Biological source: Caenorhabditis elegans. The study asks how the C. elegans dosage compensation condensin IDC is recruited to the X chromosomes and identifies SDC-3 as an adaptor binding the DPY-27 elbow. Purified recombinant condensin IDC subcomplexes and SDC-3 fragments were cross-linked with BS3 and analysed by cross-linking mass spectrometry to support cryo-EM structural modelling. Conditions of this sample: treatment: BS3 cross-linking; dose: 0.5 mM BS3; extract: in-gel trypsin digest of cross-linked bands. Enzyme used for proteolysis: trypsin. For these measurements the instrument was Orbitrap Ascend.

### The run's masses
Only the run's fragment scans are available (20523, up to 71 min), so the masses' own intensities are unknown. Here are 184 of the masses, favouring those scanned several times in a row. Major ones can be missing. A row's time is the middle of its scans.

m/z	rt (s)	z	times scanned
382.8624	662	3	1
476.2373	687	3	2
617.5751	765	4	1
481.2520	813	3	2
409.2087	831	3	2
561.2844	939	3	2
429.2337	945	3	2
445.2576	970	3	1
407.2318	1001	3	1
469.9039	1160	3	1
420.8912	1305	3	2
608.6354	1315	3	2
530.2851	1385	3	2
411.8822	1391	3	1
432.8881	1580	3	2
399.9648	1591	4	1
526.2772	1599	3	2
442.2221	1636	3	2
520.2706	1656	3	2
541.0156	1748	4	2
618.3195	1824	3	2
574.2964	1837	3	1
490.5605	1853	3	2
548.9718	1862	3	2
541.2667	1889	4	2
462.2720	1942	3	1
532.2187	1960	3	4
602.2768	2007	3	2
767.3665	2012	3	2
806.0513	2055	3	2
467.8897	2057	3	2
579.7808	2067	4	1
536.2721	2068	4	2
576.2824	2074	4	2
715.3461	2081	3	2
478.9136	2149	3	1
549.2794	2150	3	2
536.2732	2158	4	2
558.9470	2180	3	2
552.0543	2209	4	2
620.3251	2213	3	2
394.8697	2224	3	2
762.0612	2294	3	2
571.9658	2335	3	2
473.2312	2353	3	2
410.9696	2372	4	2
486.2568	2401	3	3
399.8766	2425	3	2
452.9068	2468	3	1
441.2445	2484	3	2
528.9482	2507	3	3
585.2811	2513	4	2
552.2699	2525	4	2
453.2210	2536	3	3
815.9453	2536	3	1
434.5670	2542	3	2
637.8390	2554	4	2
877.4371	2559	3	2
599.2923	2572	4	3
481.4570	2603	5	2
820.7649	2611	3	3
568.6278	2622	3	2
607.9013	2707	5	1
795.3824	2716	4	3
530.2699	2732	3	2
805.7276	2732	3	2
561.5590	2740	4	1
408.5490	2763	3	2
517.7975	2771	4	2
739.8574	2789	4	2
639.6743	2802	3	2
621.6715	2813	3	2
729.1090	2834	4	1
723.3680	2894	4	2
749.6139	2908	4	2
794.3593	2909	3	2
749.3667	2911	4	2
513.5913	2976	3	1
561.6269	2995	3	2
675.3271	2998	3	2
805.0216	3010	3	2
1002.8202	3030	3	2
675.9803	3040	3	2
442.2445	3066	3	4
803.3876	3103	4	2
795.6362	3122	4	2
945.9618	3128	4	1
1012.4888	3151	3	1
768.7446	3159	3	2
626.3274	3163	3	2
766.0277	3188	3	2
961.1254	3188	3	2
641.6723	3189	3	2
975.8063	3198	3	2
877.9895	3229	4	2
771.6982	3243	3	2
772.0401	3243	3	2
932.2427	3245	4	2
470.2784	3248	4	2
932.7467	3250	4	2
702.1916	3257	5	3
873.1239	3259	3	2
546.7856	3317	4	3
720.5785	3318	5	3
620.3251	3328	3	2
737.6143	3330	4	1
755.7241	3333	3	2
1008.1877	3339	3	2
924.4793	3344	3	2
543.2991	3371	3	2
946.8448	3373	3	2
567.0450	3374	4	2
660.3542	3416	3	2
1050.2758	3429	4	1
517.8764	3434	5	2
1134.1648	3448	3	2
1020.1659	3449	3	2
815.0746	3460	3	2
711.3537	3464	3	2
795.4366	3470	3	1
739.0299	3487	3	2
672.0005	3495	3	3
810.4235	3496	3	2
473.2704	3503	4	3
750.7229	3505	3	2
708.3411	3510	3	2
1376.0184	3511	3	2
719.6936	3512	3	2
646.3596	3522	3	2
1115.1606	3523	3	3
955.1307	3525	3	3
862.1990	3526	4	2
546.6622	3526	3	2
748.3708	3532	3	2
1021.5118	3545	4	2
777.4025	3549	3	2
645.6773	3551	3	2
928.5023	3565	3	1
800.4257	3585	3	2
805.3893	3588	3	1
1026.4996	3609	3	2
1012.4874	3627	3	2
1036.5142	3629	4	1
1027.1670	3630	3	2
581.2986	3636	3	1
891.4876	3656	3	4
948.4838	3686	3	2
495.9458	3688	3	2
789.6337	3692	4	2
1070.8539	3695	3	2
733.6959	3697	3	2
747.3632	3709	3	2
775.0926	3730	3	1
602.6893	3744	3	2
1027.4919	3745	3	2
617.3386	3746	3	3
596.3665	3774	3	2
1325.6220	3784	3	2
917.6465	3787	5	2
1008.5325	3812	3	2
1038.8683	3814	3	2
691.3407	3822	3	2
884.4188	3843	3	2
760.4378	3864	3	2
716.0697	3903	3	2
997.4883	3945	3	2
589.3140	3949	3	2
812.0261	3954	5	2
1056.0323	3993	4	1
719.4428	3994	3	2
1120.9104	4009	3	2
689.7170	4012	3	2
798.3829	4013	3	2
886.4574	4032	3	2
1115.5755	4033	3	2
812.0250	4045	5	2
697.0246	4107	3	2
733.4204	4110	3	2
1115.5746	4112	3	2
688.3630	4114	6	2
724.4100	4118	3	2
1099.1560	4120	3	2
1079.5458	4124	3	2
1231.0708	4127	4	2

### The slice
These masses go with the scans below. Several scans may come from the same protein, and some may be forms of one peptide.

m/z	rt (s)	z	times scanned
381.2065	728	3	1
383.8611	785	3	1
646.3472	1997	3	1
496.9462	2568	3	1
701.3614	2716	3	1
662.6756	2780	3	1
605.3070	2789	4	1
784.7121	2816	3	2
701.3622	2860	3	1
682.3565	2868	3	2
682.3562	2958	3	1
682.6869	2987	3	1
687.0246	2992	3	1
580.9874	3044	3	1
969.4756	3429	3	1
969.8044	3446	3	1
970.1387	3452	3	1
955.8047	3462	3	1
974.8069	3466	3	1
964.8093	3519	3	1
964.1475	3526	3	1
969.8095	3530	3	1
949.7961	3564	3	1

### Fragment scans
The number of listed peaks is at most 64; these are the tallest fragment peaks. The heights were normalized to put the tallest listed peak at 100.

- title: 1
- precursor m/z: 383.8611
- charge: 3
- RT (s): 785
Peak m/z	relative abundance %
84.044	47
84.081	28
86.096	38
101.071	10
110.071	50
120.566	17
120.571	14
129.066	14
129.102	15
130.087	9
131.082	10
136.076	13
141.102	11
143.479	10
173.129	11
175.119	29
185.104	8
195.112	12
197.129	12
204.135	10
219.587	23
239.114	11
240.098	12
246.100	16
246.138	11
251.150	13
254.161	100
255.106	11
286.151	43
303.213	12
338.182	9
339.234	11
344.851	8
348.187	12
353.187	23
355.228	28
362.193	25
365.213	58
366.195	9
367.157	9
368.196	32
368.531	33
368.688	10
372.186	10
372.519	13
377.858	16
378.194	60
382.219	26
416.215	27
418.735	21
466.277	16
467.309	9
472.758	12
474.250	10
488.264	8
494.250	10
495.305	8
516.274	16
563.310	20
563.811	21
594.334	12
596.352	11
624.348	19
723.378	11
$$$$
Putative peptide: RPQIEAQQR + an aluminium ion in place of three protons (+23.958 Da) (site open)
Confidence: probable, 90%
Runners-up: none
Ion assignments:
| m/z | ion |
|---|---|
| 84.044 | imm(Q-NH3) |
| 86.096 | imm(L/I) |
| 101.071 | imm(Q) |
| 175.119 | y1 |
| 254.161 | b2 |
| 286.151 | y2-NH3 |
| 377.858 | precursor-H2O^3 |
| 382.219 | b3 |
| 467.309 | a4 |
| 495.305 | b4 |

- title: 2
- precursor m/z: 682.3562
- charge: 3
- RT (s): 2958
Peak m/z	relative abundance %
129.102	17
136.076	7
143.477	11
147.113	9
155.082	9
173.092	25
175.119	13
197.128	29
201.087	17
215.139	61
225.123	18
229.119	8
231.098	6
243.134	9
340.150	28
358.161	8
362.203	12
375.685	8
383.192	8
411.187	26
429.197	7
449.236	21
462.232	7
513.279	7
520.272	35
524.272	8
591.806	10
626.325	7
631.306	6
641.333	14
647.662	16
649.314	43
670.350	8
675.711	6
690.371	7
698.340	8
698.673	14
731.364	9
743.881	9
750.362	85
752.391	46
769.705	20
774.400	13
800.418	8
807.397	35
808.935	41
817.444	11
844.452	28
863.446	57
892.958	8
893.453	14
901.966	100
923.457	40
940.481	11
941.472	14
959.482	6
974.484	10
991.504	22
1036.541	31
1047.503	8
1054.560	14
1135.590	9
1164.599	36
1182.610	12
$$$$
Putative peptide: ELDALNRELQLTEASSQK
Confidence: confident, 99%
Runners-up: none
Ion assignments:
| m/z | ion |
|---|---|
| 129.102 | y1-H2O |
| 147.113 | y1 |
| 173.092 | y3-NH3^2 |
| 201.087 | int. EA |
| 215.139 | a2 |
| 225.123 | y4^2 |
| 229.119 | int. LD |
| 231.098 | int. TE |
| 243.134 | b2 |
| 340.150 | b3-H2O |
| 358.161 | b3 |
| 362.203 | y3 |
| 375.685 | y7^2 |
| 411.187 | b4-H2O |
| 429.197 | b4 |
| 449.236 | y4 |
| 462.232 | b8-H2O^2 |
| 513.279 | int. LNRE |
| 520.272 | y5 |
| 524.272 | b5-H2O |
| 591.806 | b10^2 |
| 631.306 | y6-H2O |
| 649.314 | y6 |
| 743.881 | y13-NH3^2 |
| 750.362 | y7 |
| 752.391 | y13^2 |
| 800.418 | y14-NH3^2 |
| 808.935 | y14^2 |
| 844.452 | y15^2 |
| 863.446 | y8 |
| 892.958 | y16-H2O^2 |
| 893.453 | y16-NH3^2 |
| 901.966 | y16^2 |
| 923.457 | b8-H2O |
| 941.472 | b8 |
| 974.484 | y9-NH3 |
| 991.504 | y9 |
| 1036.541 | b9-H2O |
| 1054.560 | b9 |
| 1164.599 | b10-H2O |
| 1182.610 | b10 |

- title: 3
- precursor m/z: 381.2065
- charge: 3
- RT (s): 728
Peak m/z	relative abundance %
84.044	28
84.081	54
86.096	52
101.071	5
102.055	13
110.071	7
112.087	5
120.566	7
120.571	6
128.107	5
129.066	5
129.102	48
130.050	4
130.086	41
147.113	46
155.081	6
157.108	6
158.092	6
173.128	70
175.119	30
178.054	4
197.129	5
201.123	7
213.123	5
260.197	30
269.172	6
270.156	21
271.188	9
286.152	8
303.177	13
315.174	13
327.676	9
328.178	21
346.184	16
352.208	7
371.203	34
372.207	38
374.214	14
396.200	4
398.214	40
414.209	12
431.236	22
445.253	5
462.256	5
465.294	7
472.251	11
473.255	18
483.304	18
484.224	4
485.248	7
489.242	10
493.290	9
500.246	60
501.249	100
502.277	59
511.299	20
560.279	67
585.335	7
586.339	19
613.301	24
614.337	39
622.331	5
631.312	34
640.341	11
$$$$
Putative peptide: RP(ox)QIEAQQR
Confidence: likely, 75%
Runners-up: none
Ion assignments:
| m/z | ion |
|---|---|
| 84.044 | imm(E-H2O) |
| 86.096 | imm(L/I) |
| 101.071 | imm(Q) |
| 102.055 | imm(E) |
| 112.087 | imm(R-NH3) |
| 157.108 | y1-H2O |
| 158.092 | y1-NH3 |
| 175.119 | y1 |
| 270.156 | b2 |
| 286.152 | y2-NH3 |
| 303.177 | y2 |
| 398.214 | b3 |
| 414.209 | y3-NH3 |
| 431.236 | y3 |
| 483.304 | a4 |
| 485.248 | y4-NH3 |
| 493.290 | b4-H2O |
| 502.277 | y4 |
| 511.299 | b4 |
| 613.301 | y5-H2O |
| 622.331 | b5-H2O |
| 631.312 | y5 |
| 640.341 | b5 |

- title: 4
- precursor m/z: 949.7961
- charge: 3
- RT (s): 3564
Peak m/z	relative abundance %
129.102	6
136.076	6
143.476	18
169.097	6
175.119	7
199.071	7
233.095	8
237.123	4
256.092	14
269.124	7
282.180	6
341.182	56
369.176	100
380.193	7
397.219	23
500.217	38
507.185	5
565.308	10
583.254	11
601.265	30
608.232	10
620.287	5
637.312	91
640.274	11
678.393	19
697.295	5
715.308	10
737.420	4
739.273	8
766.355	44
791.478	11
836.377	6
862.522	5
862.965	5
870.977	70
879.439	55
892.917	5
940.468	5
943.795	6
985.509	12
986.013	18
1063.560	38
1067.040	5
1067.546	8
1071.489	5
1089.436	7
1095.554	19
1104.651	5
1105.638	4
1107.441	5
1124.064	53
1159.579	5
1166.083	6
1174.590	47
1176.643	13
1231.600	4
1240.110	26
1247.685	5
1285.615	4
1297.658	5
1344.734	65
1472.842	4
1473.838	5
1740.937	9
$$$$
Putative peptide: TN(-nh3)GIMTGGYNDPGNKPALIALEPMYAR
Confidence: likely, 70%
Runners-up: none
Ion assignments:
| m/z | ion |
|---|---|
| 136.076 | imm(Y) |
| 169.097 | int. PA |
| 175.119 | y1 |
| 199.071 | b2 |
| 233.095 | int. MT |
| 256.092 | b3 |
| 269.124 | int. PGN |
| 282.180 | int. PAL |
| 341.182 | a4 |
| 369.176 | b4 |
| 397.219 | int. PGNK |
| 500.217 | b5 |
| 565.308 | int. PGNKPA |
| 583.254 | b6-H2O |
| 601.265 | b6 |
| 620.287 | y5-NH3 |
| 637.312 | y5 |
| 640.274 | b7-H2O |
| 697.295 | b8-H2O |
| 715.308 | b8 |
| 766.355 | y6 |
| 836.377 | b17^2 |
| 870.977 | y16^2 |
| 879.439 | y7 |
| 892.917 | b18^2 |
| 943.795 | precursor-H2O^3 |
| 985.509 | y18^2 |
| 986.013 | y18^2 M+1 |
| 1063.560 | y9 |
| 1067.040 | y19^2 |
| 1067.546 | y19^2 M+1 |
| 1089.436 | b11-H2O |
| 1095.554 | y20^2 |
| 1107.441 | b11 |
| 1124.064 | y21^2 |
| 1166.083 | y22-NH3^2 |
| 1174.590 | y22^2 |
| 1176.643 | y10 |
| 1231.600 | y23-NH3^2 |
| 1240.110 | y23^2 |
| 1247.685 | y11 |
| 1344.734 | y12 |
| 1472.842 | y13 |
| 1473.838 | y13 M+1 |
| 1740.937 | y16 |

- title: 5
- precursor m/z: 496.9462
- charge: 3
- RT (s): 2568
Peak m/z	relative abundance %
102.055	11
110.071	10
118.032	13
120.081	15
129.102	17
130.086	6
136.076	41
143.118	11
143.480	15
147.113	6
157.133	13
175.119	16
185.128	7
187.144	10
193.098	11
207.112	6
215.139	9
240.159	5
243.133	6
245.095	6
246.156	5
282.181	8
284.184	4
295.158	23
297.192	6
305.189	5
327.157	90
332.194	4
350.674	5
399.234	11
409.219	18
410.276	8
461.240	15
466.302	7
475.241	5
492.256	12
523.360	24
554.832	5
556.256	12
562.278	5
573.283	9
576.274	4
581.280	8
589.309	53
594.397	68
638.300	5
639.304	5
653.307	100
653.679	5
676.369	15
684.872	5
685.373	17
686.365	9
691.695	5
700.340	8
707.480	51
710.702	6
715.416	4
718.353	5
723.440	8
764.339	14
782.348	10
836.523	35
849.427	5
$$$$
Putative peptide: KPALIALEPM(ox)YAR
Confidence: confident, 99%
Runners-up: none
Ion assignments:
| m/z | ion |
|---|---|
| 102.055 | imm(E) |
| 136.076 | imm(Y) |
| 157.133 | int. AL-CO |
| 175.119 | y1 |
| 185.128 | int. AL |
| 215.139 | int. LE-CO |
| 243.133 | int. LE |
| 245.095 | int. PM(ox) |
| 246.156 | y2 |
| 282.181 | int. PAL |
| 295.158 | y5-CH4SO^2 |
| 297.192 | b3 |
| 327.157 | y5^2 |
| 409.219 | y3 |
| 410.276 | b4 |
| 466.302 | int. PALIA |
| 492.256 | y4-CH4SO |
| 523.360 | b5 |
| 556.256 | y4 |
| 589.309 | y5-CH4SO |
| 594.397 | b6 |
| 653.307 | y5 |
| 707.480 | b7 |
| 718.353 | y6-CH4SO |
| 764.339 | y6-H2O |
| 782.348 | y6 |
| 836.523 | b8 |

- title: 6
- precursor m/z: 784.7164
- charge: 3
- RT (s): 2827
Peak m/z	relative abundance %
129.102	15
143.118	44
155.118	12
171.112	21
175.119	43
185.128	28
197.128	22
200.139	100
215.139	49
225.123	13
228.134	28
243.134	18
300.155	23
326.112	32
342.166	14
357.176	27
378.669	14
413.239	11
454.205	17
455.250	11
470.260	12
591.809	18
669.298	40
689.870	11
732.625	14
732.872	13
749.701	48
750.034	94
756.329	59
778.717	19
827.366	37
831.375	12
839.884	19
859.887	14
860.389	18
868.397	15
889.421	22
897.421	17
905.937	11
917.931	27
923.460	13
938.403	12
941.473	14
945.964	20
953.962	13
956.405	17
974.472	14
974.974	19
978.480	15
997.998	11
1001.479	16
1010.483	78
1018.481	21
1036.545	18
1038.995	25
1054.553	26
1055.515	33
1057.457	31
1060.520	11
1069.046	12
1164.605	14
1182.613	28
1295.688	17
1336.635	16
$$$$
Against scan 2, the neutral mass is about 307.08 Da heavier. Shared peaks include scan 2's b2, b8, b9, b10 and b10^2. Moved by the same mass, divided by the ion's charge: scan 2's y1 to 454.205 (y3 here), y3 to 669.298 (y5 here), y4 to 756.329 (y6 here), y4^2 to 378.669 (y6^2 here), y5 to 827.366 (y7 here).
Putative peptide: ELDALNRELQLTEASSQKC(triox)R
Confidence: probable, 90%
Runners-up: none
Ion assignments:
| m/z | ion |
|---|---|
| 175.119 | y1 |
| 185.128 | int. AL |
| 200.139 | int. LN-CO |
| 215.139 | a2 |
| 225.123 | b2-H2O |
| 228.134 | int. LN |
| 243.134 | b2 |
| 300.155 | int. LDA |
| 326.112 | y2 |
| 378.669 | y6^2 |
| 413.239 | int. LDAL |
| 454.205 | y3 |
| 591.809 | b10^2 |
| 669.298 | y5 |
| 689.870 | b12-H2O^2 |
| 756.329 | y6 |
| 778.717 | precursor-H2O^3 |
| 827.366 | y7 |
| 897.421 | y15-NH3^2 |
| 905.937 | y15^2 |
| 923.460 | b8-H2O |
| 938.403 | y8-H2O |
| 941.473 | b8 |
| 953.962 | y16-NH3^2 |
| 956.405 | y8 |
| 997.998 | y17^2 |
| 1036.545 | b9-H2O |
| 1054.553 | b9 |
| 1055.515 | y18^2 |
| 1057.457 | y9 |
| 1164.605 | b10-H2O |
| 1182.613 | b10 |
| 1295.688 | b11 |

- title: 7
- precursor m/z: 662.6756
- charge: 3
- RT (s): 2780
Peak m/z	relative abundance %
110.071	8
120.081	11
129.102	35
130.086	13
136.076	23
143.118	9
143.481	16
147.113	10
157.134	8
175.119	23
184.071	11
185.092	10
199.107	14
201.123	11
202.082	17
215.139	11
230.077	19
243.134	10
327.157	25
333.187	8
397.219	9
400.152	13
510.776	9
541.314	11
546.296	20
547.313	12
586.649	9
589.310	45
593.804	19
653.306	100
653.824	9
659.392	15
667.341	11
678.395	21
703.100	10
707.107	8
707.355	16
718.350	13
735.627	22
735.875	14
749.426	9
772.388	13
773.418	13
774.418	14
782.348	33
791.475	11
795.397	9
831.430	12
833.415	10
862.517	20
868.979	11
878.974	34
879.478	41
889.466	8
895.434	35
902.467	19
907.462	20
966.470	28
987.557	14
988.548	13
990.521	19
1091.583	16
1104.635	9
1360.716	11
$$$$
Compared with scan 5, this peptide measures about 497.19 Da heavier. Recurring here: that scan's y1, y5, y5^2 and y6. Moved by the same mass: scan 5's b4 to 907.462 (b9 here), b6 to 1091.583 (b11 here).
Putative peptide: NDPGNKPALIALEPM(ox)YAR
Confidence: probable, 85%
Runners-up: none
Ion assignments:
| m/z | ion |
|---|---|
| 136.076 | imm(Y) |
| 175.119 | y1 |
| 202.082 | a2 |
| 230.077 | b2 |
| 327.157 | y5^2 |
| 397.219 | int. PGNK |
| 510.776 | b10^2 |
| 546.296 | b11^2 |
| 589.310 | y5-CH4SO |
| 653.306 | y5 |
| 718.350 | y6-CH4SO |
| 782.348 | y6 |
| 831.430 | y7-CH4SO |
| 878.974 | y16^2 |
| 879.478 | y16^2 M+1 |
| 895.434 | y7 |
| 902.467 | y8-CH4SO |
| 907.462 | b9 |
| 966.470 | y8 |
| 1091.583 | b11 |
| 1360.716 | y12 |

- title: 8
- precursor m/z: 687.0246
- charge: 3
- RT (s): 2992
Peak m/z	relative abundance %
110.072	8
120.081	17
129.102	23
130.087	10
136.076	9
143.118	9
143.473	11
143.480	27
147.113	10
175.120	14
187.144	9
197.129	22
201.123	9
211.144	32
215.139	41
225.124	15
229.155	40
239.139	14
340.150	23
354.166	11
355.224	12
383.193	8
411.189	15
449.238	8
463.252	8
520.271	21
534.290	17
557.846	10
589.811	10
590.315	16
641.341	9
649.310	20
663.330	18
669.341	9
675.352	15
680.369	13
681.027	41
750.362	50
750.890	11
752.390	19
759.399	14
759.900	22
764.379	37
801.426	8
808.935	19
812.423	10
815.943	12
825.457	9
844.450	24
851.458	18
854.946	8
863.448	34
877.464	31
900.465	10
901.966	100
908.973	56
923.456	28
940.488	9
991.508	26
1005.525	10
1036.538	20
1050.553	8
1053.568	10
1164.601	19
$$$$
Putative peptide: ELDALNRELQLTE(me)ASSQK
Confidence: possible, 45%
Runners-up: none
Ion assignments:
| m/z | ion |
|---|---|
| 129.102 | y1-H2O |
| 130.087 | y1-NH3 |
| 147.113 | y1 |
| 215.139 | a2 |
| 225.124 | y4^2 |
| 340.150 | b3-H2O |
| 411.189 | b4-H2O |
| 449.238 | y4 |
| 520.271 | y5 |
| 663.330 | y6 |
| 681.027 | precursor-H2O^3 |
| 750.890 | y13-NH3^2 |
| 759.399 | y13^2 |
| 759.900 | y13^2 M+1 |
| 764.379 | y7 |
| 812.423 | b7 |
| 815.943 | y14^2 |
| 851.458 | y15^2 |
| 877.464 | y8 |
| 900.465 | y16-NH3^2 |
| 908.973 | y16^2 |
| 923.456 | b8-H2O |
| 1005.525 | y9 |
| 1036.538 | b9-H2O |
| 1164.601 | b10-H2O |

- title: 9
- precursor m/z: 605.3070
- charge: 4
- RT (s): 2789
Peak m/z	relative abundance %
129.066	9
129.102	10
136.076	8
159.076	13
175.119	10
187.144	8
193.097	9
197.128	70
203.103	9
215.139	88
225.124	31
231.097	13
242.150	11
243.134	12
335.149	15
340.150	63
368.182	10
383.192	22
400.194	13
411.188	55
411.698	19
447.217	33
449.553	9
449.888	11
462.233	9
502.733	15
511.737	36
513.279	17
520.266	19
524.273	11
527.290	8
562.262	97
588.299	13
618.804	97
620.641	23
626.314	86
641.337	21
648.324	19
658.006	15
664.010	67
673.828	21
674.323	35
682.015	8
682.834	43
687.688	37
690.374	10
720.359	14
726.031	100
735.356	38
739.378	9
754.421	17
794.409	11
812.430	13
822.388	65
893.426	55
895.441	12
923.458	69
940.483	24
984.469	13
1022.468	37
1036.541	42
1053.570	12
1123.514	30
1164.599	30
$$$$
Compared with scan 6, the neutral mass is about 66.07 Da heavier. Shared peaks include scan 6's b2 and y1. Shifted by that mass, divided by the ion's charge: scan 6's y3 to 520.266, y5 to 735.356, y6 to 822.388, y6^2 to 411.698, y7 to 893.426.
Putative peptide: ELDALNRELQLTEASSQK(cam)C(cam)R
Confidence: probable, 90%
Runners-up: none
Ion assignments:
| m/z | ion |
|---|---|
| 159.076 | int. AS |
| 175.119 | y1 |
| 203.103 | int. TE-CO |
| 215.139 | a2 |
| 225.124 | b2-H2O |
| 231.097 | int. TE |
| 242.150 | int. LQ |
| 243.134 | b2 |
| 335.149 | y2 |
| 340.150 | b3-H2O |
| 368.182 | y5^2 |
| 400.194 | int. NRE |
| 411.188 | b4-H2O |
| 411.698 | y6^2 |
| 447.217 | y7^2 |
| 462.233 | b8-H2O^2 |
| 502.733 | y8-H2O^2 |
| 511.737 | y8^2 |
| 513.279 | int. LNRE |
| 520.266 | y3 |
| 524.273 | b5-H2O |
| 527.290 | int. RELQ |
| 562.262 | y9^2 |
| 588.299 | y14^3 |
| 618.804 | y10^2 |
| 626.314 | y15^3 |
| 648.324 | y4 |
| 664.010 | y16^3 |
| 673.828 | y11-H2O^2 |
| 674.323 | y11-NH3^2 |
| 682.834 | y11^2 |
| 687.688 | y17^3 |
| 726.031 | y18^3 |
| 735.356 | y5 |
| 739.378 | y12^2 |
| 794.409 | b7-H2O |
| 812.430 | b7 |
| 822.388 | y6 |
| 893.426 | y7 |
| 923.458 | b8-H2O |
| 1022.468 | y8 |
| 1036.541 | b9-H2O |
| 1123.514 | y9 |
| 1164.599 | b10-H2O |

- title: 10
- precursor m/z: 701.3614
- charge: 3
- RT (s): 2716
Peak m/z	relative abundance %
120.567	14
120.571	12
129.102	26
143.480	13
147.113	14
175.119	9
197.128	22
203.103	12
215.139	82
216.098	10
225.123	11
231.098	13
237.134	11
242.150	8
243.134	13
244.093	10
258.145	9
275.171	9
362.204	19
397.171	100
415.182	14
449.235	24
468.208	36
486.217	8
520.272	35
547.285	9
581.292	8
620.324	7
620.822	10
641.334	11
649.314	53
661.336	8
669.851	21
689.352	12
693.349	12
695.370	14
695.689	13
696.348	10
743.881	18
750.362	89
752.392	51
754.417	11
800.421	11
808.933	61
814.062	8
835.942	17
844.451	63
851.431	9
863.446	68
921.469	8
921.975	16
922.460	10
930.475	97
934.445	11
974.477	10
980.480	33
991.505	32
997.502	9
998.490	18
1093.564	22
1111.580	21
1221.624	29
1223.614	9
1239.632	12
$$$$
Against scan 2, this peptide measures about 57.02 Da heavier. The peaks in common include scan 2's y5, y6, y7, y8, y9, y13^2, y14^2 and y15^2. Moved by the same mass: that scan's b3 to 415.182, b4 to 486.217, b8 to 998.490, b9 to 1111.580, b10 to 1239.632.
Putative peptide: ELD(cam)ALNRELQLTEASSQK
Confidence: probable, 90%
Runners-up: none
Ion assignments:
| m/z | ion |
|---|---|
| 129.102 | y1-H2O |
| 147.113 | y1 |
| 203.103 | int. TE-CO |
| 215.139 | a2 |
| 216.098 | int. SQ |
| 225.123 | y4^2 |
| 231.098 | int. TE |
| 242.150 | int. LQ |
| 243.134 | b2 |
| 244.093 | int. D(cam)A |
| 258.145 | y2-NH3 |
| 275.171 | y2 |
| 362.204 | y3 |
| 397.171 | b3-H2O |
| 415.182 | b3 |
| 449.235 | y4 |
| 468.208 | b4-H2O |
| 486.217 | b4 |
| 520.272 | y5 |
| 547.285 | b9-H2O^2 |
| 581.292 | b5-H2O |
| 620.324 | b10^2 |
| 620.822 | b10^2 M+1 |
| 649.314 | y6 |
| 695.370 | y12^2 |
| 695.689 | precursor-NH3^3 |
| 743.881 | y13-NH3^2 |
| 750.362 | y7 |
| 752.392 | y13^2 |
| 800.421 | y14-NH3^2 |
| 808.933 | y14^2 |
| 835.942 | y15-NH3^2 |
| 844.451 | y15^2 |
| 851.431 | b7-H2O |
| 863.446 | y8 |
| 921.469 | y16-H2O^2 |
| 921.975 | y16-H2O^2 M+1 |
| 930.475 | y16^2 |
| 974.477 | y9-NH3 |
| 980.480 | b8-H2O |
| 991.505 | y9 |
| 998.490 | b8 |
| 1093.564 | b9-H2O |
| 1111.580 | b9 |
| 1221.624 | b10-H2O |
| 1239.632 | b10 |

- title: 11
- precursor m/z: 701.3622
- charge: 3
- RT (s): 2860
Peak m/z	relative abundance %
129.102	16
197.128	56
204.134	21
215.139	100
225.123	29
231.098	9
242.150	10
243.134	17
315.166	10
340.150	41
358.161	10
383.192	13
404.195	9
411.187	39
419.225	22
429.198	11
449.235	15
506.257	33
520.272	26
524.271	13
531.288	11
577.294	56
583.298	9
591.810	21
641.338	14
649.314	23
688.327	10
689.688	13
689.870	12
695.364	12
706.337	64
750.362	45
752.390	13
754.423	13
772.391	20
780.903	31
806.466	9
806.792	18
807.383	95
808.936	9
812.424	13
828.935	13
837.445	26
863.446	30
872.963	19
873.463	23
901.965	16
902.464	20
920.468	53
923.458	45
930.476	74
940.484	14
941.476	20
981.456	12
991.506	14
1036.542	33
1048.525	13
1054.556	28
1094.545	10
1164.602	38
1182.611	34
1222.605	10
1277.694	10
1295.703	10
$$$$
Putative peptide: none found

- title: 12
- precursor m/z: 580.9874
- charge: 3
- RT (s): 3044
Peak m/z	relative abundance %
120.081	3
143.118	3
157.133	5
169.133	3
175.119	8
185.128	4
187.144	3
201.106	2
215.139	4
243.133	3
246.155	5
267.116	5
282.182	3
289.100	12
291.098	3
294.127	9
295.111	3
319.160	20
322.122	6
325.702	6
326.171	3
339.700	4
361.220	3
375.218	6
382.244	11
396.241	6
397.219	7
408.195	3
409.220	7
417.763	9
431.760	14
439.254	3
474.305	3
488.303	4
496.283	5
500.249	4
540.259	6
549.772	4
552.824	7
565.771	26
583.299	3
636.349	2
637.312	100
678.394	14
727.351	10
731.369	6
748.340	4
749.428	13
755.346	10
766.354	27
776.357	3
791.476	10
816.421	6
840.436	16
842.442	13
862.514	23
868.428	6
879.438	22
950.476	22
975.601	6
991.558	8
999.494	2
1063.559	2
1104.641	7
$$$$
Relative to scan 5, the neutral mass is about 252.12 Da heavier. Shared peaks include that scan's y1, y2 and y3.
Putative peptide: PGNKPALIALEPMYAR
Confidence: confident, 99%
Runners-up: none
Ion assignments:
| m/z | ion |
|---|---|
| 157.133 | int. AL-CO |
| 175.119 | y1 |
| 185.128 | int. AL |
| 215.139 | int. LE-CO |
| 243.133 | int. LE |
| 246.155 | y2 |
| 267.116 | int. MY-CO |
| 282.182 | int. PAL |
| 295.111 | int. MY |
| 319.160 | y5^2 |
| 339.700 | b7^2 |
| 396.241 | b8^2 |
| 397.219 | b4 |
| 409.220 | y3 |
| 431.760 | b9^2 |
| 488.303 | b10^2 |
| 540.259 | y4 |
| 552.824 | b11^2 |
| 637.312 | y5 |
| 678.394 | b7 |
| 748.340 | y6-H2O |
| 766.354 | y6 |
| 791.476 | b8 |
| 862.514 | b9 |
| 879.438 | y7 |
| 950.476 | y8 |
| 975.601 | b10 |
| 1063.559 | y9 |
| 1104.641 | b11 |

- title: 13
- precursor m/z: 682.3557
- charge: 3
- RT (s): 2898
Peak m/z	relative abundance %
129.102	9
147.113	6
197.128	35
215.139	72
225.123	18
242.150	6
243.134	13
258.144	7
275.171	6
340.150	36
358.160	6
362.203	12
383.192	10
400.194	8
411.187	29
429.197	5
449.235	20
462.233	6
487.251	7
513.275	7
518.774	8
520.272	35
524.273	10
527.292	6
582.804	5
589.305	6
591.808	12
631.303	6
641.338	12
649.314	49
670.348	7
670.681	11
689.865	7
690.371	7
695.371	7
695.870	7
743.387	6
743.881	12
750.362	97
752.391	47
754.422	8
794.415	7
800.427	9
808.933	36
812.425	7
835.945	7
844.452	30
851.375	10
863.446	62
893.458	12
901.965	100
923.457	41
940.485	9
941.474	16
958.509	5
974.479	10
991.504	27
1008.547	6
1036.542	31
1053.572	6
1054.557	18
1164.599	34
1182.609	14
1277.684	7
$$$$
The same precursor as scan 2. The peaks in common include scan 2's y6, y7, y8, y9, y13^2, y14^2, y15^2 and y16^2.
Putative peptide: ELDALNRELQLTEASSQK
Confidence: confident, 99%
Runners-up: none
Ion assignments:
| m/z | ion |
|---|---|
| 129.102 | y1-H2O |
| 147.113 | y1 |
| 215.139 | a2 |
| 225.123 | y4^2 |
| 242.150 | int. LQ |
| 243.134 | b2 |
| 258.144 | y2-NH3 |
| 275.171 | y2 |
| 340.150 | b3-H2O |
| 358.160 | b3 |
| 362.203 | y3 |
| 400.194 | int. NRE |
| 411.187 | b4-H2O |
| 429.197 | b4 |
| 449.235 | y4 |
| 462.233 | b8-H2O^2 |
| 487.251 | y9-H2O^2 |
| 513.275 | int. LNRE |
| 518.774 | b9-H2O^2 |
| 520.272 | y5 |
| 524.273 | b5-H2O |
| 527.292 | int. RELQ |
| 582.804 | b10-H2O^2 |
| 591.808 | b10^2 |
| 631.303 | y6-H2O |
| 649.314 | y6 |
| 689.865 | b12-H2O^2 |
| 690.371 | b12-H2O^2 M+1 |
| 695.371 | y12^2 |
| 695.870 | y12^2 M+1 |
| 743.387 | y13-H2O^2 |
| 743.881 | y13-NH3^2 |
| 750.362 | y7 |
| 752.391 | y13^2 |
| 794.415 | b7-H2O |
| 800.427 | y14-NH3^2 |
| 808.933 | y14^2 |
| 812.425 | b7 |
| 835.945 | y15-NH3^2 |
| 844.452 | y15^2 |
| 863.446 | y8 |
| 893.458 | y16-NH3^2 |
| 901.965 | y16^2 |
| 923.457 | b8-H2O |
| 941.474 | b8 |
| 958.509 | y17^2 |
| 974.479 | y9-NH3 |
| 991.504 | y9 |
| 1036.542 | b9-H2O |
| 1054.557 | b9 |
| 1164.599 | b10-H2O |
| 1182.609 | b10 |
| 1277.684 | b11-H2O |

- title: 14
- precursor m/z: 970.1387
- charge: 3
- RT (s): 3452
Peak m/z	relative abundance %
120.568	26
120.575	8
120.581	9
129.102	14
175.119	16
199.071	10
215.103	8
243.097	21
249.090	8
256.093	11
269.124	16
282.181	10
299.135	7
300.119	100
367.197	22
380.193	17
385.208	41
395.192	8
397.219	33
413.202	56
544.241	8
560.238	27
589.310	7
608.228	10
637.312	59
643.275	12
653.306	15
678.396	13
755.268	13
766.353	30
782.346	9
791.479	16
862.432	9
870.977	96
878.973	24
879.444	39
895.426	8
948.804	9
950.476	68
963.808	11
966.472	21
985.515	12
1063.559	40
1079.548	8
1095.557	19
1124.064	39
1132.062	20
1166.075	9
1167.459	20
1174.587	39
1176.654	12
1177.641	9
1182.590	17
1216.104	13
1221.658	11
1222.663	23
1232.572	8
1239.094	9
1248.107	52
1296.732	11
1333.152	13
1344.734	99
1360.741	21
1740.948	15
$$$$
Relative to scan 12, this peptide measures about 1167.45 Da heavier. Recurring here: that scan's y1, y5, y6, y7, y8 and y9.
Putative peptide: T(fo)NGIM(ox)TGGYNDPGNKPALIALEPMYAR
Confidence: possible, 60%
Runners-up: (fo)-TNGIM(ox)TGGYNDPGNKPALIALEPMYAR - unlikely, 10%
Ion assignments (first sequence):
| m/z | ion |
|---|---|
| 175.119 | y1 |
| 249.090 | int. M(ox)T |
| 269.124 | int. PGN |
| 282.181 | int. PAL |
| 397.219 | int. PGNK |
| 637.312 | y5 |
| 766.353 | y6 |
| 870.977 | y16^2 |
| 879.444 | y7 |
| 948.804 | precursor-CH4SO^3 |
| 950.476 | y8 |
| 985.515 | y18^2 |
| 1063.559 | y9 |
| 1095.557 | y20^2 |
| 1124.064 | y21^2 |
| 1166.075 | y22-NH3^2 |
| 1174.587 | y22^2 |
| 1176.654 | y10 |
| 1216.104 | y23-CH4SO^2 |
| 1239.094 | y23-H2O^2 |
| 1248.107 | y23^2 |
| 1333.152 | y25^2 |
| 1344.734 | y12 |
| 1740.948 | y16 |

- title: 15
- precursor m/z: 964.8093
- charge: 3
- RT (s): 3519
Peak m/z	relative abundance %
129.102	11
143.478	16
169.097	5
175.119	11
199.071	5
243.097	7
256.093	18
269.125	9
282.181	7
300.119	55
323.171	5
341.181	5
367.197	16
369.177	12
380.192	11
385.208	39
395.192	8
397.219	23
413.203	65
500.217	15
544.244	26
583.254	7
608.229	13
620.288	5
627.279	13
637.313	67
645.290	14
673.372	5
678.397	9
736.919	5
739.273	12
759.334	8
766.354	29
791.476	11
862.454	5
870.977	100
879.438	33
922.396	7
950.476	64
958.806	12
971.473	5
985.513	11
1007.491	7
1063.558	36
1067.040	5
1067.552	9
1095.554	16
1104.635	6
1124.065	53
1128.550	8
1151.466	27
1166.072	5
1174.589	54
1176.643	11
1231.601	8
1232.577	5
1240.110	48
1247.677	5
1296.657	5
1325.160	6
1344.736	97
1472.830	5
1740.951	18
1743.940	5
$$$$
Compared with scan 12, this peptide measures about 1151.47 Da heavier. The peaks in common include that scan's y1, y5, y6, y7, y8 and y9. Moved by the same mass, divided by the ion's charge: that scan's b9^2 to 1007.491 (b20^2 here), b11^2 to 1128.550 (b22^2 here).
Putative peptide: T(fo)NGIMTGGYNDPGNKPALIALEPMYAR
Confidence: possible, 55%
Runners-up: (fo)-TNGIMTGGYNDPGNKPALIALEPMYAR - unlikely, 10%
Ion assignments (first sequence):
| m/z | ion |
|---|---|
| 169.097 | int. PA |
| 175.119 | y1 |
| 269.125 | int. PGN |
| 282.181 | int. PAL |
| 397.219 | int. PGNK |
| 620.288 | y5-NH3 |
| 637.313 | y5 |
| 736.919 | y13^2 |
| 766.354 | y6 |
| 870.977 | y16^2 |
| 879.438 | y7 |
| 950.476 | y8 |
| 958.806 | precursor-H2O^3 |
| 985.513 | y18^2 |
| 1007.491 | b20^2 |
| 1063.558 | y9 |
| 1067.040 | y19^2 |
| 1095.554 | y20^2 |
| 1124.065 | y21^2 |
| 1128.550 | b22^2 |
| 1166.072 | y22-NH3^2 |
| 1174.589 | y22^2 |
| 1176.643 | y10 |
| 1231.601 | y23-NH3^2 |
| 1240.110 | y23^2 |
| 1247.677 | y11 |
| 1296.657 | y24^2 |
| 1325.160 | y25^2 |
| 1344.736 | y12 |
| 1472.830 | y13 |
| 1740.951 | y16 |

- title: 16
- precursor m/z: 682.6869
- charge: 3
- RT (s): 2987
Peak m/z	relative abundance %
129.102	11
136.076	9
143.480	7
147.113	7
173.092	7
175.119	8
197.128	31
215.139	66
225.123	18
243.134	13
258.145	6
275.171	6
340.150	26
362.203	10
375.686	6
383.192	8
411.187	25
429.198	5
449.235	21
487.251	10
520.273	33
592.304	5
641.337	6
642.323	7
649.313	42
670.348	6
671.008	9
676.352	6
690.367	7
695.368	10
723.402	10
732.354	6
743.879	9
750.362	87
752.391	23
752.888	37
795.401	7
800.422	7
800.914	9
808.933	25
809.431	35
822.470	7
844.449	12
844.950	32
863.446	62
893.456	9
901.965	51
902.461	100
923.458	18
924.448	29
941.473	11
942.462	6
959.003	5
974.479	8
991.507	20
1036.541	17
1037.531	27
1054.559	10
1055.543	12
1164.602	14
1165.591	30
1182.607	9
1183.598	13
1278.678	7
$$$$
Putative peptide: ELDALNRELQLTEASSQK as its M+1 isotope
Confidence: possible, 60%
Runners-up: ELDALN(deam)RELQLTEASSQK - unlikely, 30%
Ion assignments (first sequence):
| m/z | ion |
|---|---|
| 129.102 | y1-H2O |
| 147.113 | y1 |
| 173.092 | y3-NH3^2 |
| 215.139 | a2 |
| 225.123 | y4^2 |
| 243.134 | b2 |
| 258.145 | y2-NH3 |
| 275.171 | y2 |
| 340.150 | b3-H2O |
| 362.203 | y3 |
| 375.686 | y7^2 |
| 411.187 | b4-H2O |
| 429.198 | b4 |
| 449.235 | y4 |
| 487.251 | y9-H2O^2 |
| 520.273 | y5 |
| 649.313 | y6 |
| 676.352 | precursor-H2O^3 |
| 690.367 | b12-NH3^2 |
| 695.368 | y12^2 |
| 732.354 | y7-H2O |
| 743.879 | y13-NH3^2 |
| 750.362 | y7 |
| 752.391 | y13^2 |
| 752.888 | y13^2 M+1 |
| 795.401 | b7-NH3 |
| 800.422 | y14-NH3^2 |
| 808.933 | y14^2 |
| 809.431 | y14^2 M+1 |
| 844.449 | y15^2 |
| 844.950 | y15^2 M+1 |
| 863.446 | y8 |
| 893.456 | y16-NH3^2 |
| 901.965 | y16^2 |
| 902.461 | y16^2 M+1 |
| 923.458 | b8-H2O |
| 924.448 | b8-NH3 |
| 941.473 | b8 |
| 974.479 | y9-NH3 |
| 991.507 | y9 |
| 1036.541 | b9-H2O |
| 1037.531 | b9-NH3 |
| 1054.559 | b9 |
| 1164.602 | b10-H2O |
| 1165.591 | b10-NH3 |
| 1182.607 | b10 |
| 1278.678 | b11-NH3 |

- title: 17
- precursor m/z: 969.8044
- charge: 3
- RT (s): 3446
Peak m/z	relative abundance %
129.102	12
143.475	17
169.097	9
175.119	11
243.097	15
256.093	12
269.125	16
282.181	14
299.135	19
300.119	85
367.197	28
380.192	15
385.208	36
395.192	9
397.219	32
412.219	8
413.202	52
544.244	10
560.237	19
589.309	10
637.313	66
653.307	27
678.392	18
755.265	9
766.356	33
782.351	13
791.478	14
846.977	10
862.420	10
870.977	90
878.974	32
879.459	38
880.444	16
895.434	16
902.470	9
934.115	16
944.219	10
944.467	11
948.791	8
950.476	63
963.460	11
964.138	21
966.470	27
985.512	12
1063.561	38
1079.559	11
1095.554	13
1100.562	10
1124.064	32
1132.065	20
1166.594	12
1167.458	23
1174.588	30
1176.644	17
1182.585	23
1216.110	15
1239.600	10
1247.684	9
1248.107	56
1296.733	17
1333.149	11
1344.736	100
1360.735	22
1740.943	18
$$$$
Putative peptide: (carb)-TNGIMTGGYNDPGNKPALIALEPMYAR
Confidence: unlikely, 35%
Runners-up: none
Ion assignments:
| m/z | ion |
|---|---|
| 169.097 | int. PA |
| 175.119 | y1 |
| 269.125 | int. PGN |
| 282.181 | int. PAL |
| 397.219 | int. PGNK |
| 637.313 | y5 |
| 766.356 | y6 |
| 782.351 | b15^2 |
| 862.420 | y7-NH3 |
| 870.977 | y16^2 |
| 950.476 | y8 |
| 964.138 | precursor-NH3^3 |
| 985.512 | y18^2 |
| 1063.561 | y9 |
| 1095.554 | y20^2 |
| 1124.064 | y21^2 |
| 1174.588 | y22^2 |
| 1176.644 | y10 |
| 1247.684 | y11 |
| 1344.736 | y12 |
| 1740.943 | y16 |

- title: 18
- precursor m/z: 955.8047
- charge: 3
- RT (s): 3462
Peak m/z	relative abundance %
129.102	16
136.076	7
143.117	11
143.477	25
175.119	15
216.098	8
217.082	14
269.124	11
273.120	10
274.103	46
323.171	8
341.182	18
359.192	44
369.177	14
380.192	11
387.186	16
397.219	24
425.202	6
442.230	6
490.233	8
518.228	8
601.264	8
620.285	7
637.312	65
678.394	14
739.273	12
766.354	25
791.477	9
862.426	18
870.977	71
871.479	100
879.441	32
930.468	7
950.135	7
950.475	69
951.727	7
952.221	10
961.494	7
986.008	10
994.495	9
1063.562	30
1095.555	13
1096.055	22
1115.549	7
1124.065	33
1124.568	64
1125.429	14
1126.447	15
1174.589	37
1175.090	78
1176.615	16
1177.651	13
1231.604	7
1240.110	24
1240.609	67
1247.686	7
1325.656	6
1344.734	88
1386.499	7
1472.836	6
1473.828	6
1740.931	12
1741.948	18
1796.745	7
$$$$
Against scan 12, this peptide measures about 1124.45 Da heavier. Recurring here: scan 12's y1, y5, y6, y7, y8 and y9.
Putative peptide: TN(deam)GIMTGGYNDPGNKPALIALEPMYAR
Confidence: probable, 95%
Runners-up: none
Ion assignments:
| m/z | ion |
|---|---|
| 136.076 | imm(Y) |
| 175.119 | y1 |
| 216.098 | int. TGG |
| 217.082 | b2 |
| 269.124 | int. PGN |
| 274.103 | b3 |
| 359.192 | a4 |
| 369.177 | b4-H2O |
| 387.186 | b4 |
| 397.219 | int. PGNK |
| 490.233 | a5 |
| 518.228 | b5 |
| 601.264 | b6-H2O |
| 620.285 | y5-NH3 |
| 637.312 | y5 |
| 766.354 | y6 |
| 870.977 | y16^2 |
| 871.479 | y16^2 M+1 |
| 879.441 | y7 |
| 950.135 | precursor-NH3^3 |
| 950.475 | y8 |
| 1063.562 | y9 |
| 1095.555 | y20^2 |
| 1096.055 | y20^2 M+1 |
| 1115.549 | y21-NH3^2 |
| 1124.065 | y21^2 |
| 1124.568 | y21^2 M+1 |
| 1174.589 | y22^2 |
| 1175.090 | y22^2 M+1 |
| 1231.604 | y23-NH3^2 |
| 1240.110 | y23^2 |
| 1240.609 | y23^2 M+1 |
| 1247.686 | y11 |
| 1344.734 | y12 |
| 1472.836 | y13 |
| 1473.828 | y13 M+1 |

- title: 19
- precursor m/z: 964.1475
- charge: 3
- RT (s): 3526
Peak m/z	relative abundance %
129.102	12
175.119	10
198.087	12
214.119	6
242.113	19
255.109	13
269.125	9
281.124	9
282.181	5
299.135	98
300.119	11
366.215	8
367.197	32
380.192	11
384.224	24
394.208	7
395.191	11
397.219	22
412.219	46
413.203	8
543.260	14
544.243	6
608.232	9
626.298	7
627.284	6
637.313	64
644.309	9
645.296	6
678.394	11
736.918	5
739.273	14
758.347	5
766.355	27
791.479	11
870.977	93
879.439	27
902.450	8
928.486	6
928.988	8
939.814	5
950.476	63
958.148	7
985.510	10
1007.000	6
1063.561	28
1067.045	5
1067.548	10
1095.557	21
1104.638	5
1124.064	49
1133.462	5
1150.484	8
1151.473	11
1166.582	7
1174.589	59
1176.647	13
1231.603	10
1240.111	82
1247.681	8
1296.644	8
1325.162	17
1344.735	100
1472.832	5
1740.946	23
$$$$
Compared with scan 18, this peptide measures about 25.03 Da heavier. Shared peaks include that scan's y11, y12, y13, y16^2, y20^2, y21^2, y22^2 and y23^2. Moved by the same mass: that scan's b2 to 242.113, b3 to 299.135, b4 to 412.219, b5 to 543.260.
Putative peptide: (+26)-TNGIMTGGYNDPGNKPALIALEPMYAR
Confidence: likely, 70%
Runners-up: none
Ion assignments:
| m/z | ion |
|---|---|
| 175.119 | y1 |
| 214.119 | a2 |
| 242.113 | b2 |
| 269.125 | int. PGN |
| 281.124 | b3-H2O |
| 282.181 | int. PAL |
| 299.135 | b3 |
| 384.224 | a4 |
| 394.208 | b4-H2O |
| 395.191 | b4-NH3 |
| 397.219 | int. PGNK |
| 412.219 | b4 |
| 543.260 | b5 |
| 626.298 | b6-H2O |
| 627.284 | b6-NH3 |
| 637.313 | y5 |
| 644.309 | b6 |
| 736.918 | y13^2 |
| 758.347 | b8 |
| 766.355 | y6 |
| 870.977 | y16^2 |
| 879.439 | y7 |
| 928.486 | y17^2 |
| 928.988 | y17^2 M+1 |
| 950.476 | y8 |
| 958.148 | precursor-H2O^3 |
| 985.510 | y18^2 |
| 1063.561 | y9 |
| 1067.045 | y19^2 |
| 1067.548 | y19^2 M+1 |
| 1095.557 | y20^2 |
| 1124.064 | y21^2 |
| 1133.462 | b11-NH3 |
| 1150.484 | b11 |
| 1174.589 | y22^2 |
| 1176.647 | y10 |
| 1231.603 | y23-NH3^2 |
| 1240.111 | y23^2 |
| 1247.681 | y11 |
| 1296.644 | y24^2 |
| 1325.162 | y25^2 |
| 1344.735 | y12 |
| 1472.832 | y13 |
| 1740.946 | y16 |

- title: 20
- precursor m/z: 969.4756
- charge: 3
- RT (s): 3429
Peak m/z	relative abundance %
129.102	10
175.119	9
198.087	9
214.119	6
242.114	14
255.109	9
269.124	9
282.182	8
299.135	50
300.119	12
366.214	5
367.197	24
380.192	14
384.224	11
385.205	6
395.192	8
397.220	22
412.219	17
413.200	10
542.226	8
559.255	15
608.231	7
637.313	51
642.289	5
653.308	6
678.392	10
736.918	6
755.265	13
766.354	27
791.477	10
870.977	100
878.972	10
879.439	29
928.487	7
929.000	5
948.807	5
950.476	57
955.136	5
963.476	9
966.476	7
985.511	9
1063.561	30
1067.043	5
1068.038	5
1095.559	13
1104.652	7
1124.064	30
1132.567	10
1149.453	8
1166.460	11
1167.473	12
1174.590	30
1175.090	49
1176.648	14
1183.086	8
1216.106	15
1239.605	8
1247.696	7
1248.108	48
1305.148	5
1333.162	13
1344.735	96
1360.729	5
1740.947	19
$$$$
Relative to scan 18, this peptide measures about 41.01 Da heavier. Shared peaks include that scan's y7, y8, y9, y12, y16^2, y20^2, y21^2 and y22^2. Moved by the same mass: scan 18's b5 to 559.255.
Putative peptide: (+26)-TNGIM(ox)TGGYNDPGNKPALIALEPMYAR
Confidence: likely, 70%
Runners-up: none
Ion assignments:
| m/z | ion |
|---|---|
| 175.119 | y1 |
| 214.119 | a2 |
| 242.114 | b2 |
| 269.124 | int. PGN |
| 282.182 | int. PAL |
| 299.135 | b3 |
| 384.224 | a4 |
| 395.192 | b4-NH3 |
| 397.220 | int. PGNK |
| 412.219 | b4 |
| 542.226 | b5-NH3 |
| 559.255 | b5 |
| 637.313 | y5 |
| 642.289 | b6-H2O |
| 736.918 | y13^2 |
| 766.354 | y6 |
| 870.977 | y16^2 |
| 879.439 | y7 |
| 928.487 | y17^2 |
| 950.476 | y8 |
| 963.476 | precursor-H2O^3 |
| 985.511 | y18^2 |
| 1063.561 | y9 |
| 1067.043 | y19^2 |
| 1095.559 | y20^2 |
| 1124.064 | y21^2 |
| 1149.453 | b11-NH3 |
| 1174.590 | y22^2 |
| 1175.090 | b23-H2O^2 |
| 1176.648 | y10 |
| 1216.106 | y23-CH4SO^2 |
| 1248.108 | y23^2 |
| 1333.162 | y25^2 |
| 1344.735 | y12 |
| 1740.947 | y16 |

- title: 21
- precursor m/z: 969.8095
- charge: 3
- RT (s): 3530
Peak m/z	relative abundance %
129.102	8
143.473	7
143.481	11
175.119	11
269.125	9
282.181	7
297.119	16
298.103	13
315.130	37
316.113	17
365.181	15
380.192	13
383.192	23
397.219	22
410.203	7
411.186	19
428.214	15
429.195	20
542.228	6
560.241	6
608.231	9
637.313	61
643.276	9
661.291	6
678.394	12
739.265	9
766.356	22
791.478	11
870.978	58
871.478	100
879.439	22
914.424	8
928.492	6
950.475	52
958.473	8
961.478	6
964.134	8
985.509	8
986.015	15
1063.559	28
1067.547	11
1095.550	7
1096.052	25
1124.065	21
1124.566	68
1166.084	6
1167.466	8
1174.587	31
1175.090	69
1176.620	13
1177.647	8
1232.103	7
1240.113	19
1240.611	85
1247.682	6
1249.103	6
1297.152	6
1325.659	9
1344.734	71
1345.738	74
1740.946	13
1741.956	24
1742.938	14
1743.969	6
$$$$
Relative to scan 18, this peptide measures about 42.01 Da heavier. Recurring here: that scan's y9, y11, y12, y16^2, y20^2, y21^2, y22^2 and y23^2.
Putative peptide: (carb)-TNGIMTGGYNDPGNKPALIALEPMYAR
Confidence: possible, 60%
Runners-up: none
Ion assignments:
| m/z | ion |
|---|---|
| 175.119 | y1 |
| 269.125 | int. PGN |
| 282.181 | int. PAL |
| 397.219 | int. PGNK |
| 637.313 | y5 |
| 661.291 | b6 |
| 766.356 | y6 |
| 870.978 | y16^2 |
| 871.478 | y16^2 M+1 |
| 879.439 | y7 |
| 914.424 | b18-NH3^2 |
| 928.492 | y17^2 |
| 950.475 | y8 |
| 964.134 | precursor-NH3^3 |
| 985.509 | y18^2 |
| 986.015 | y18^2 M+1 |
| 1063.559 | y9 |
| 1095.550 | y20^2 |
| 1124.065 | y21^2 |
| 1166.084 | y22-NH3^2 |
| 1167.466 | b11 |
| 1174.587 | y22^2 |
| 1175.090 | y22^2 M+1 |
| 1240.113 | y23^2 |
| 1247.682 | y11 |
| 1344.734 | y12 |
| 1345.738 | y12 M+1 |
| 1740.946 | y16 |
| 1741.956 | y16 M+1 |

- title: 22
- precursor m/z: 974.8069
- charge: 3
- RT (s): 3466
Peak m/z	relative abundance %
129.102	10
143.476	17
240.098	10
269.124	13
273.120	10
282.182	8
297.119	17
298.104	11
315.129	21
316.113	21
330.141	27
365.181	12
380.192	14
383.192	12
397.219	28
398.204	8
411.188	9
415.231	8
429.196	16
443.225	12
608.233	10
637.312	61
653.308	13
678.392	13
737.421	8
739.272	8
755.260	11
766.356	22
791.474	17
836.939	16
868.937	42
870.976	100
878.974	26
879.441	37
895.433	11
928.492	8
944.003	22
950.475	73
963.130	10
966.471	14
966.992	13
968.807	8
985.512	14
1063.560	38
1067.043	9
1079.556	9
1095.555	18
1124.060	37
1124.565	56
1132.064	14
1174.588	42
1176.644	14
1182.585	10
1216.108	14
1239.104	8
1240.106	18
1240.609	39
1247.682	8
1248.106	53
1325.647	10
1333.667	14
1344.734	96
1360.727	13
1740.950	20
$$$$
Compared with scan 18, the neutral mass is about 57.01 Da heavier. The peaks in common include scan 18's y8, y9, y11, y12, y16^2, y20^2, y21^2 and y22^2.
Putative peptide: (ac)-TNGIM(ox)TGGYNDPGNKPALIALEPMYAR
Confidence: likely, 65%
Runners-up: none
Ion assignments:
| m/z | ion |
|---|---|
| 240.098 | b2-H2O |
| 269.124 | int. PGN |
| 282.182 | int. PAL |
| 297.119 | b3-H2O |
| 298.104 | b3-NH3 |
| 315.129 | b3 |
| 397.219 | int. PGNK |
| 411.188 | b4-NH3 |
| 637.312 | y5 |
| 766.356 | y6 |
| 870.976 | y16^2 |
| 879.441 | y7 |
| 928.492 | y17^2 |
| 950.475 | y8 |
| 968.807 | precursor-H2O^3 |
| 985.512 | y18^2 |
| 1063.560 | y9 |
| 1067.043 | y19^2 |
| 1095.555 | y20^2 |
| 1124.060 | y21^2 |
| 1124.565 | y21^2 M+1 |
| 1174.588 | y22^2 |
| 1176.644 | y10 |
| 1216.108 | y23-CH4SO^2 |
| 1239.104 | y23-H2O^2 |
| 1247.682 | y11 |
| 1248.106 | y23^2 |
| 1344.734 | y12 |
| 1740.950 | y16 |

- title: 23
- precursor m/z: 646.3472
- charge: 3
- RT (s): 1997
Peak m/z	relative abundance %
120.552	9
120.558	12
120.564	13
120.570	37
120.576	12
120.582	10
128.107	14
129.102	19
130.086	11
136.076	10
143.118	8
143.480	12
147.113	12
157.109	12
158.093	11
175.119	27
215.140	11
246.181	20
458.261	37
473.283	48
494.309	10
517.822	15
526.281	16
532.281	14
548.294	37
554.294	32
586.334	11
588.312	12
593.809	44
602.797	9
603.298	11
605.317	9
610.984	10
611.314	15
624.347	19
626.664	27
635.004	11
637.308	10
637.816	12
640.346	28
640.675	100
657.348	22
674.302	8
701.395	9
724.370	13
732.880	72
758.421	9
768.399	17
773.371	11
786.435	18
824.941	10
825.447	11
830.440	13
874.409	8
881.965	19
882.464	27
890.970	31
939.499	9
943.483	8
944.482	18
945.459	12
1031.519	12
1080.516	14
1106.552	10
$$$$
Putative peptide: RPQIEAQQRELDALNR
Confidence: confident, 99%
Runners-up: none
Ion assignments:
| m/z | ion |
|---|---|
| 157.109 | y1-H2O |
| 158.093 | y1-NH3 |
| 175.119 | y1 |
| 473.283 | y4 |
| 588.312 | y5 |
| 624.347 | b5 |
| 640.346 | precursor-H2O^3 |
| 640.675 | precursor-NH3^3 |
| 657.348 | y11^2 |
| 701.395 | y6 |
| 724.370 | b12-NH3^2 |
| 732.880 | b12^2 |
| 768.399 | b13^2 |
| 824.941 | b14^2 |
| 825.447 | b14^2 M+1 |
| 830.440 | y7 |
| 881.965 | b15^2 |
| 882.464 | y15-NH3^2 |
| 890.970 | y15^2 |

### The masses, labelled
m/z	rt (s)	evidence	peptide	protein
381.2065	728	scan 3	RP(ox)QIEAQQR (uncertain)	mix-1, if the peptide is right
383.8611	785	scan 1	RPQIEAQQR + an aluminium ion in place of three protons (+23.958 Da) (site open)	mix-1
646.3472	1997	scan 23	RPQIEAQQRELDALNR	mix-1
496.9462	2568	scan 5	KPALIALEPM(ox)YAR	mix-1
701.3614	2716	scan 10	ELD(cam)ALNRELQLTEASSQK	mix-1
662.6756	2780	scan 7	NDPGNKPALIALEPM(ox)YAR	mix-1
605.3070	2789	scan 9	ELDALNRELQLTEASSQK(cam)C(cam)R	mix-1
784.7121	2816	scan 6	ELDALNRELQLTEASSQKC(triox)R	mix-1
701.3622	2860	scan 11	unknown	-
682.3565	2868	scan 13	ELDALNRELQLTEASSQK	mix-1
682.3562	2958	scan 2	ELDALNRELQLTEASSQK	mix-1
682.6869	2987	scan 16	ELDALNRELQLTEASSQK as its M+1 isotope (modification uncertain)	mix-1
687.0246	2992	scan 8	ELDALNRELQLTE(me)ASSQK (only a guess)	mix-1, if the peptide is right
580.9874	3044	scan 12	PGNKPALIALEPMYAR	mix-1
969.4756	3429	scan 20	(+26)-TNGIM(ox)TGGYNDPGNKPALIALEPMYAR (uncertain)	mix-1, if the peptide is right
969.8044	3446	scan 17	(carb)-TNGIMTGGYNDPGNKPALIALEPMYAR (only a guess)	mix-1, if the peptide is right
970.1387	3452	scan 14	T(fo)NGIM(ox)TGGYNDPGNKPALIALEPMYAR (uncertain)	mix-1, if the peptide is right
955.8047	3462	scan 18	TN(deam)GIMTGGYNDPGNKPALIALEPMYAR	mix-1
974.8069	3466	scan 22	(ac)-TNGIM(ox)TGGYNDPGNKPALIALEPMYAR (uncertain)	mix-1, if the peptide is right
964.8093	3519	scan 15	T(fo)NGIMTGGYNDPGNKPALIALEPMYAR (uncertain)	mix-1, if the peptide is right
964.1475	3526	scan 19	(+26)-TNGIMTGGYNDPGNKPALIALEPMYAR (uncertain)	mix-1, if the peptide is right
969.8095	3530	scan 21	(carb)-TNGIMTGGYNDPGNKPALIALEPMYAR (uncertain)	mix-1, if the peptide is right
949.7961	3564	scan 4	TN(-nh3)GIMTGGYNDPGNKPALIALEPMYAR (uncertain)	mix-1, if the peptide is right

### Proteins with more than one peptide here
- Scans 1, 2, 5, 6, 7, 9, 10, 12, 13, 16, 18 and 23: 8 peptides of Mitotic chromosome and X-chromosome-associated protein mix-1 (mix-1, Q09591). These scans cover residues 673-728 of its 1244 residues. Scans 3, 4, 8, 14, 15, 17, 19, 20, 21 and 22 may belong here too.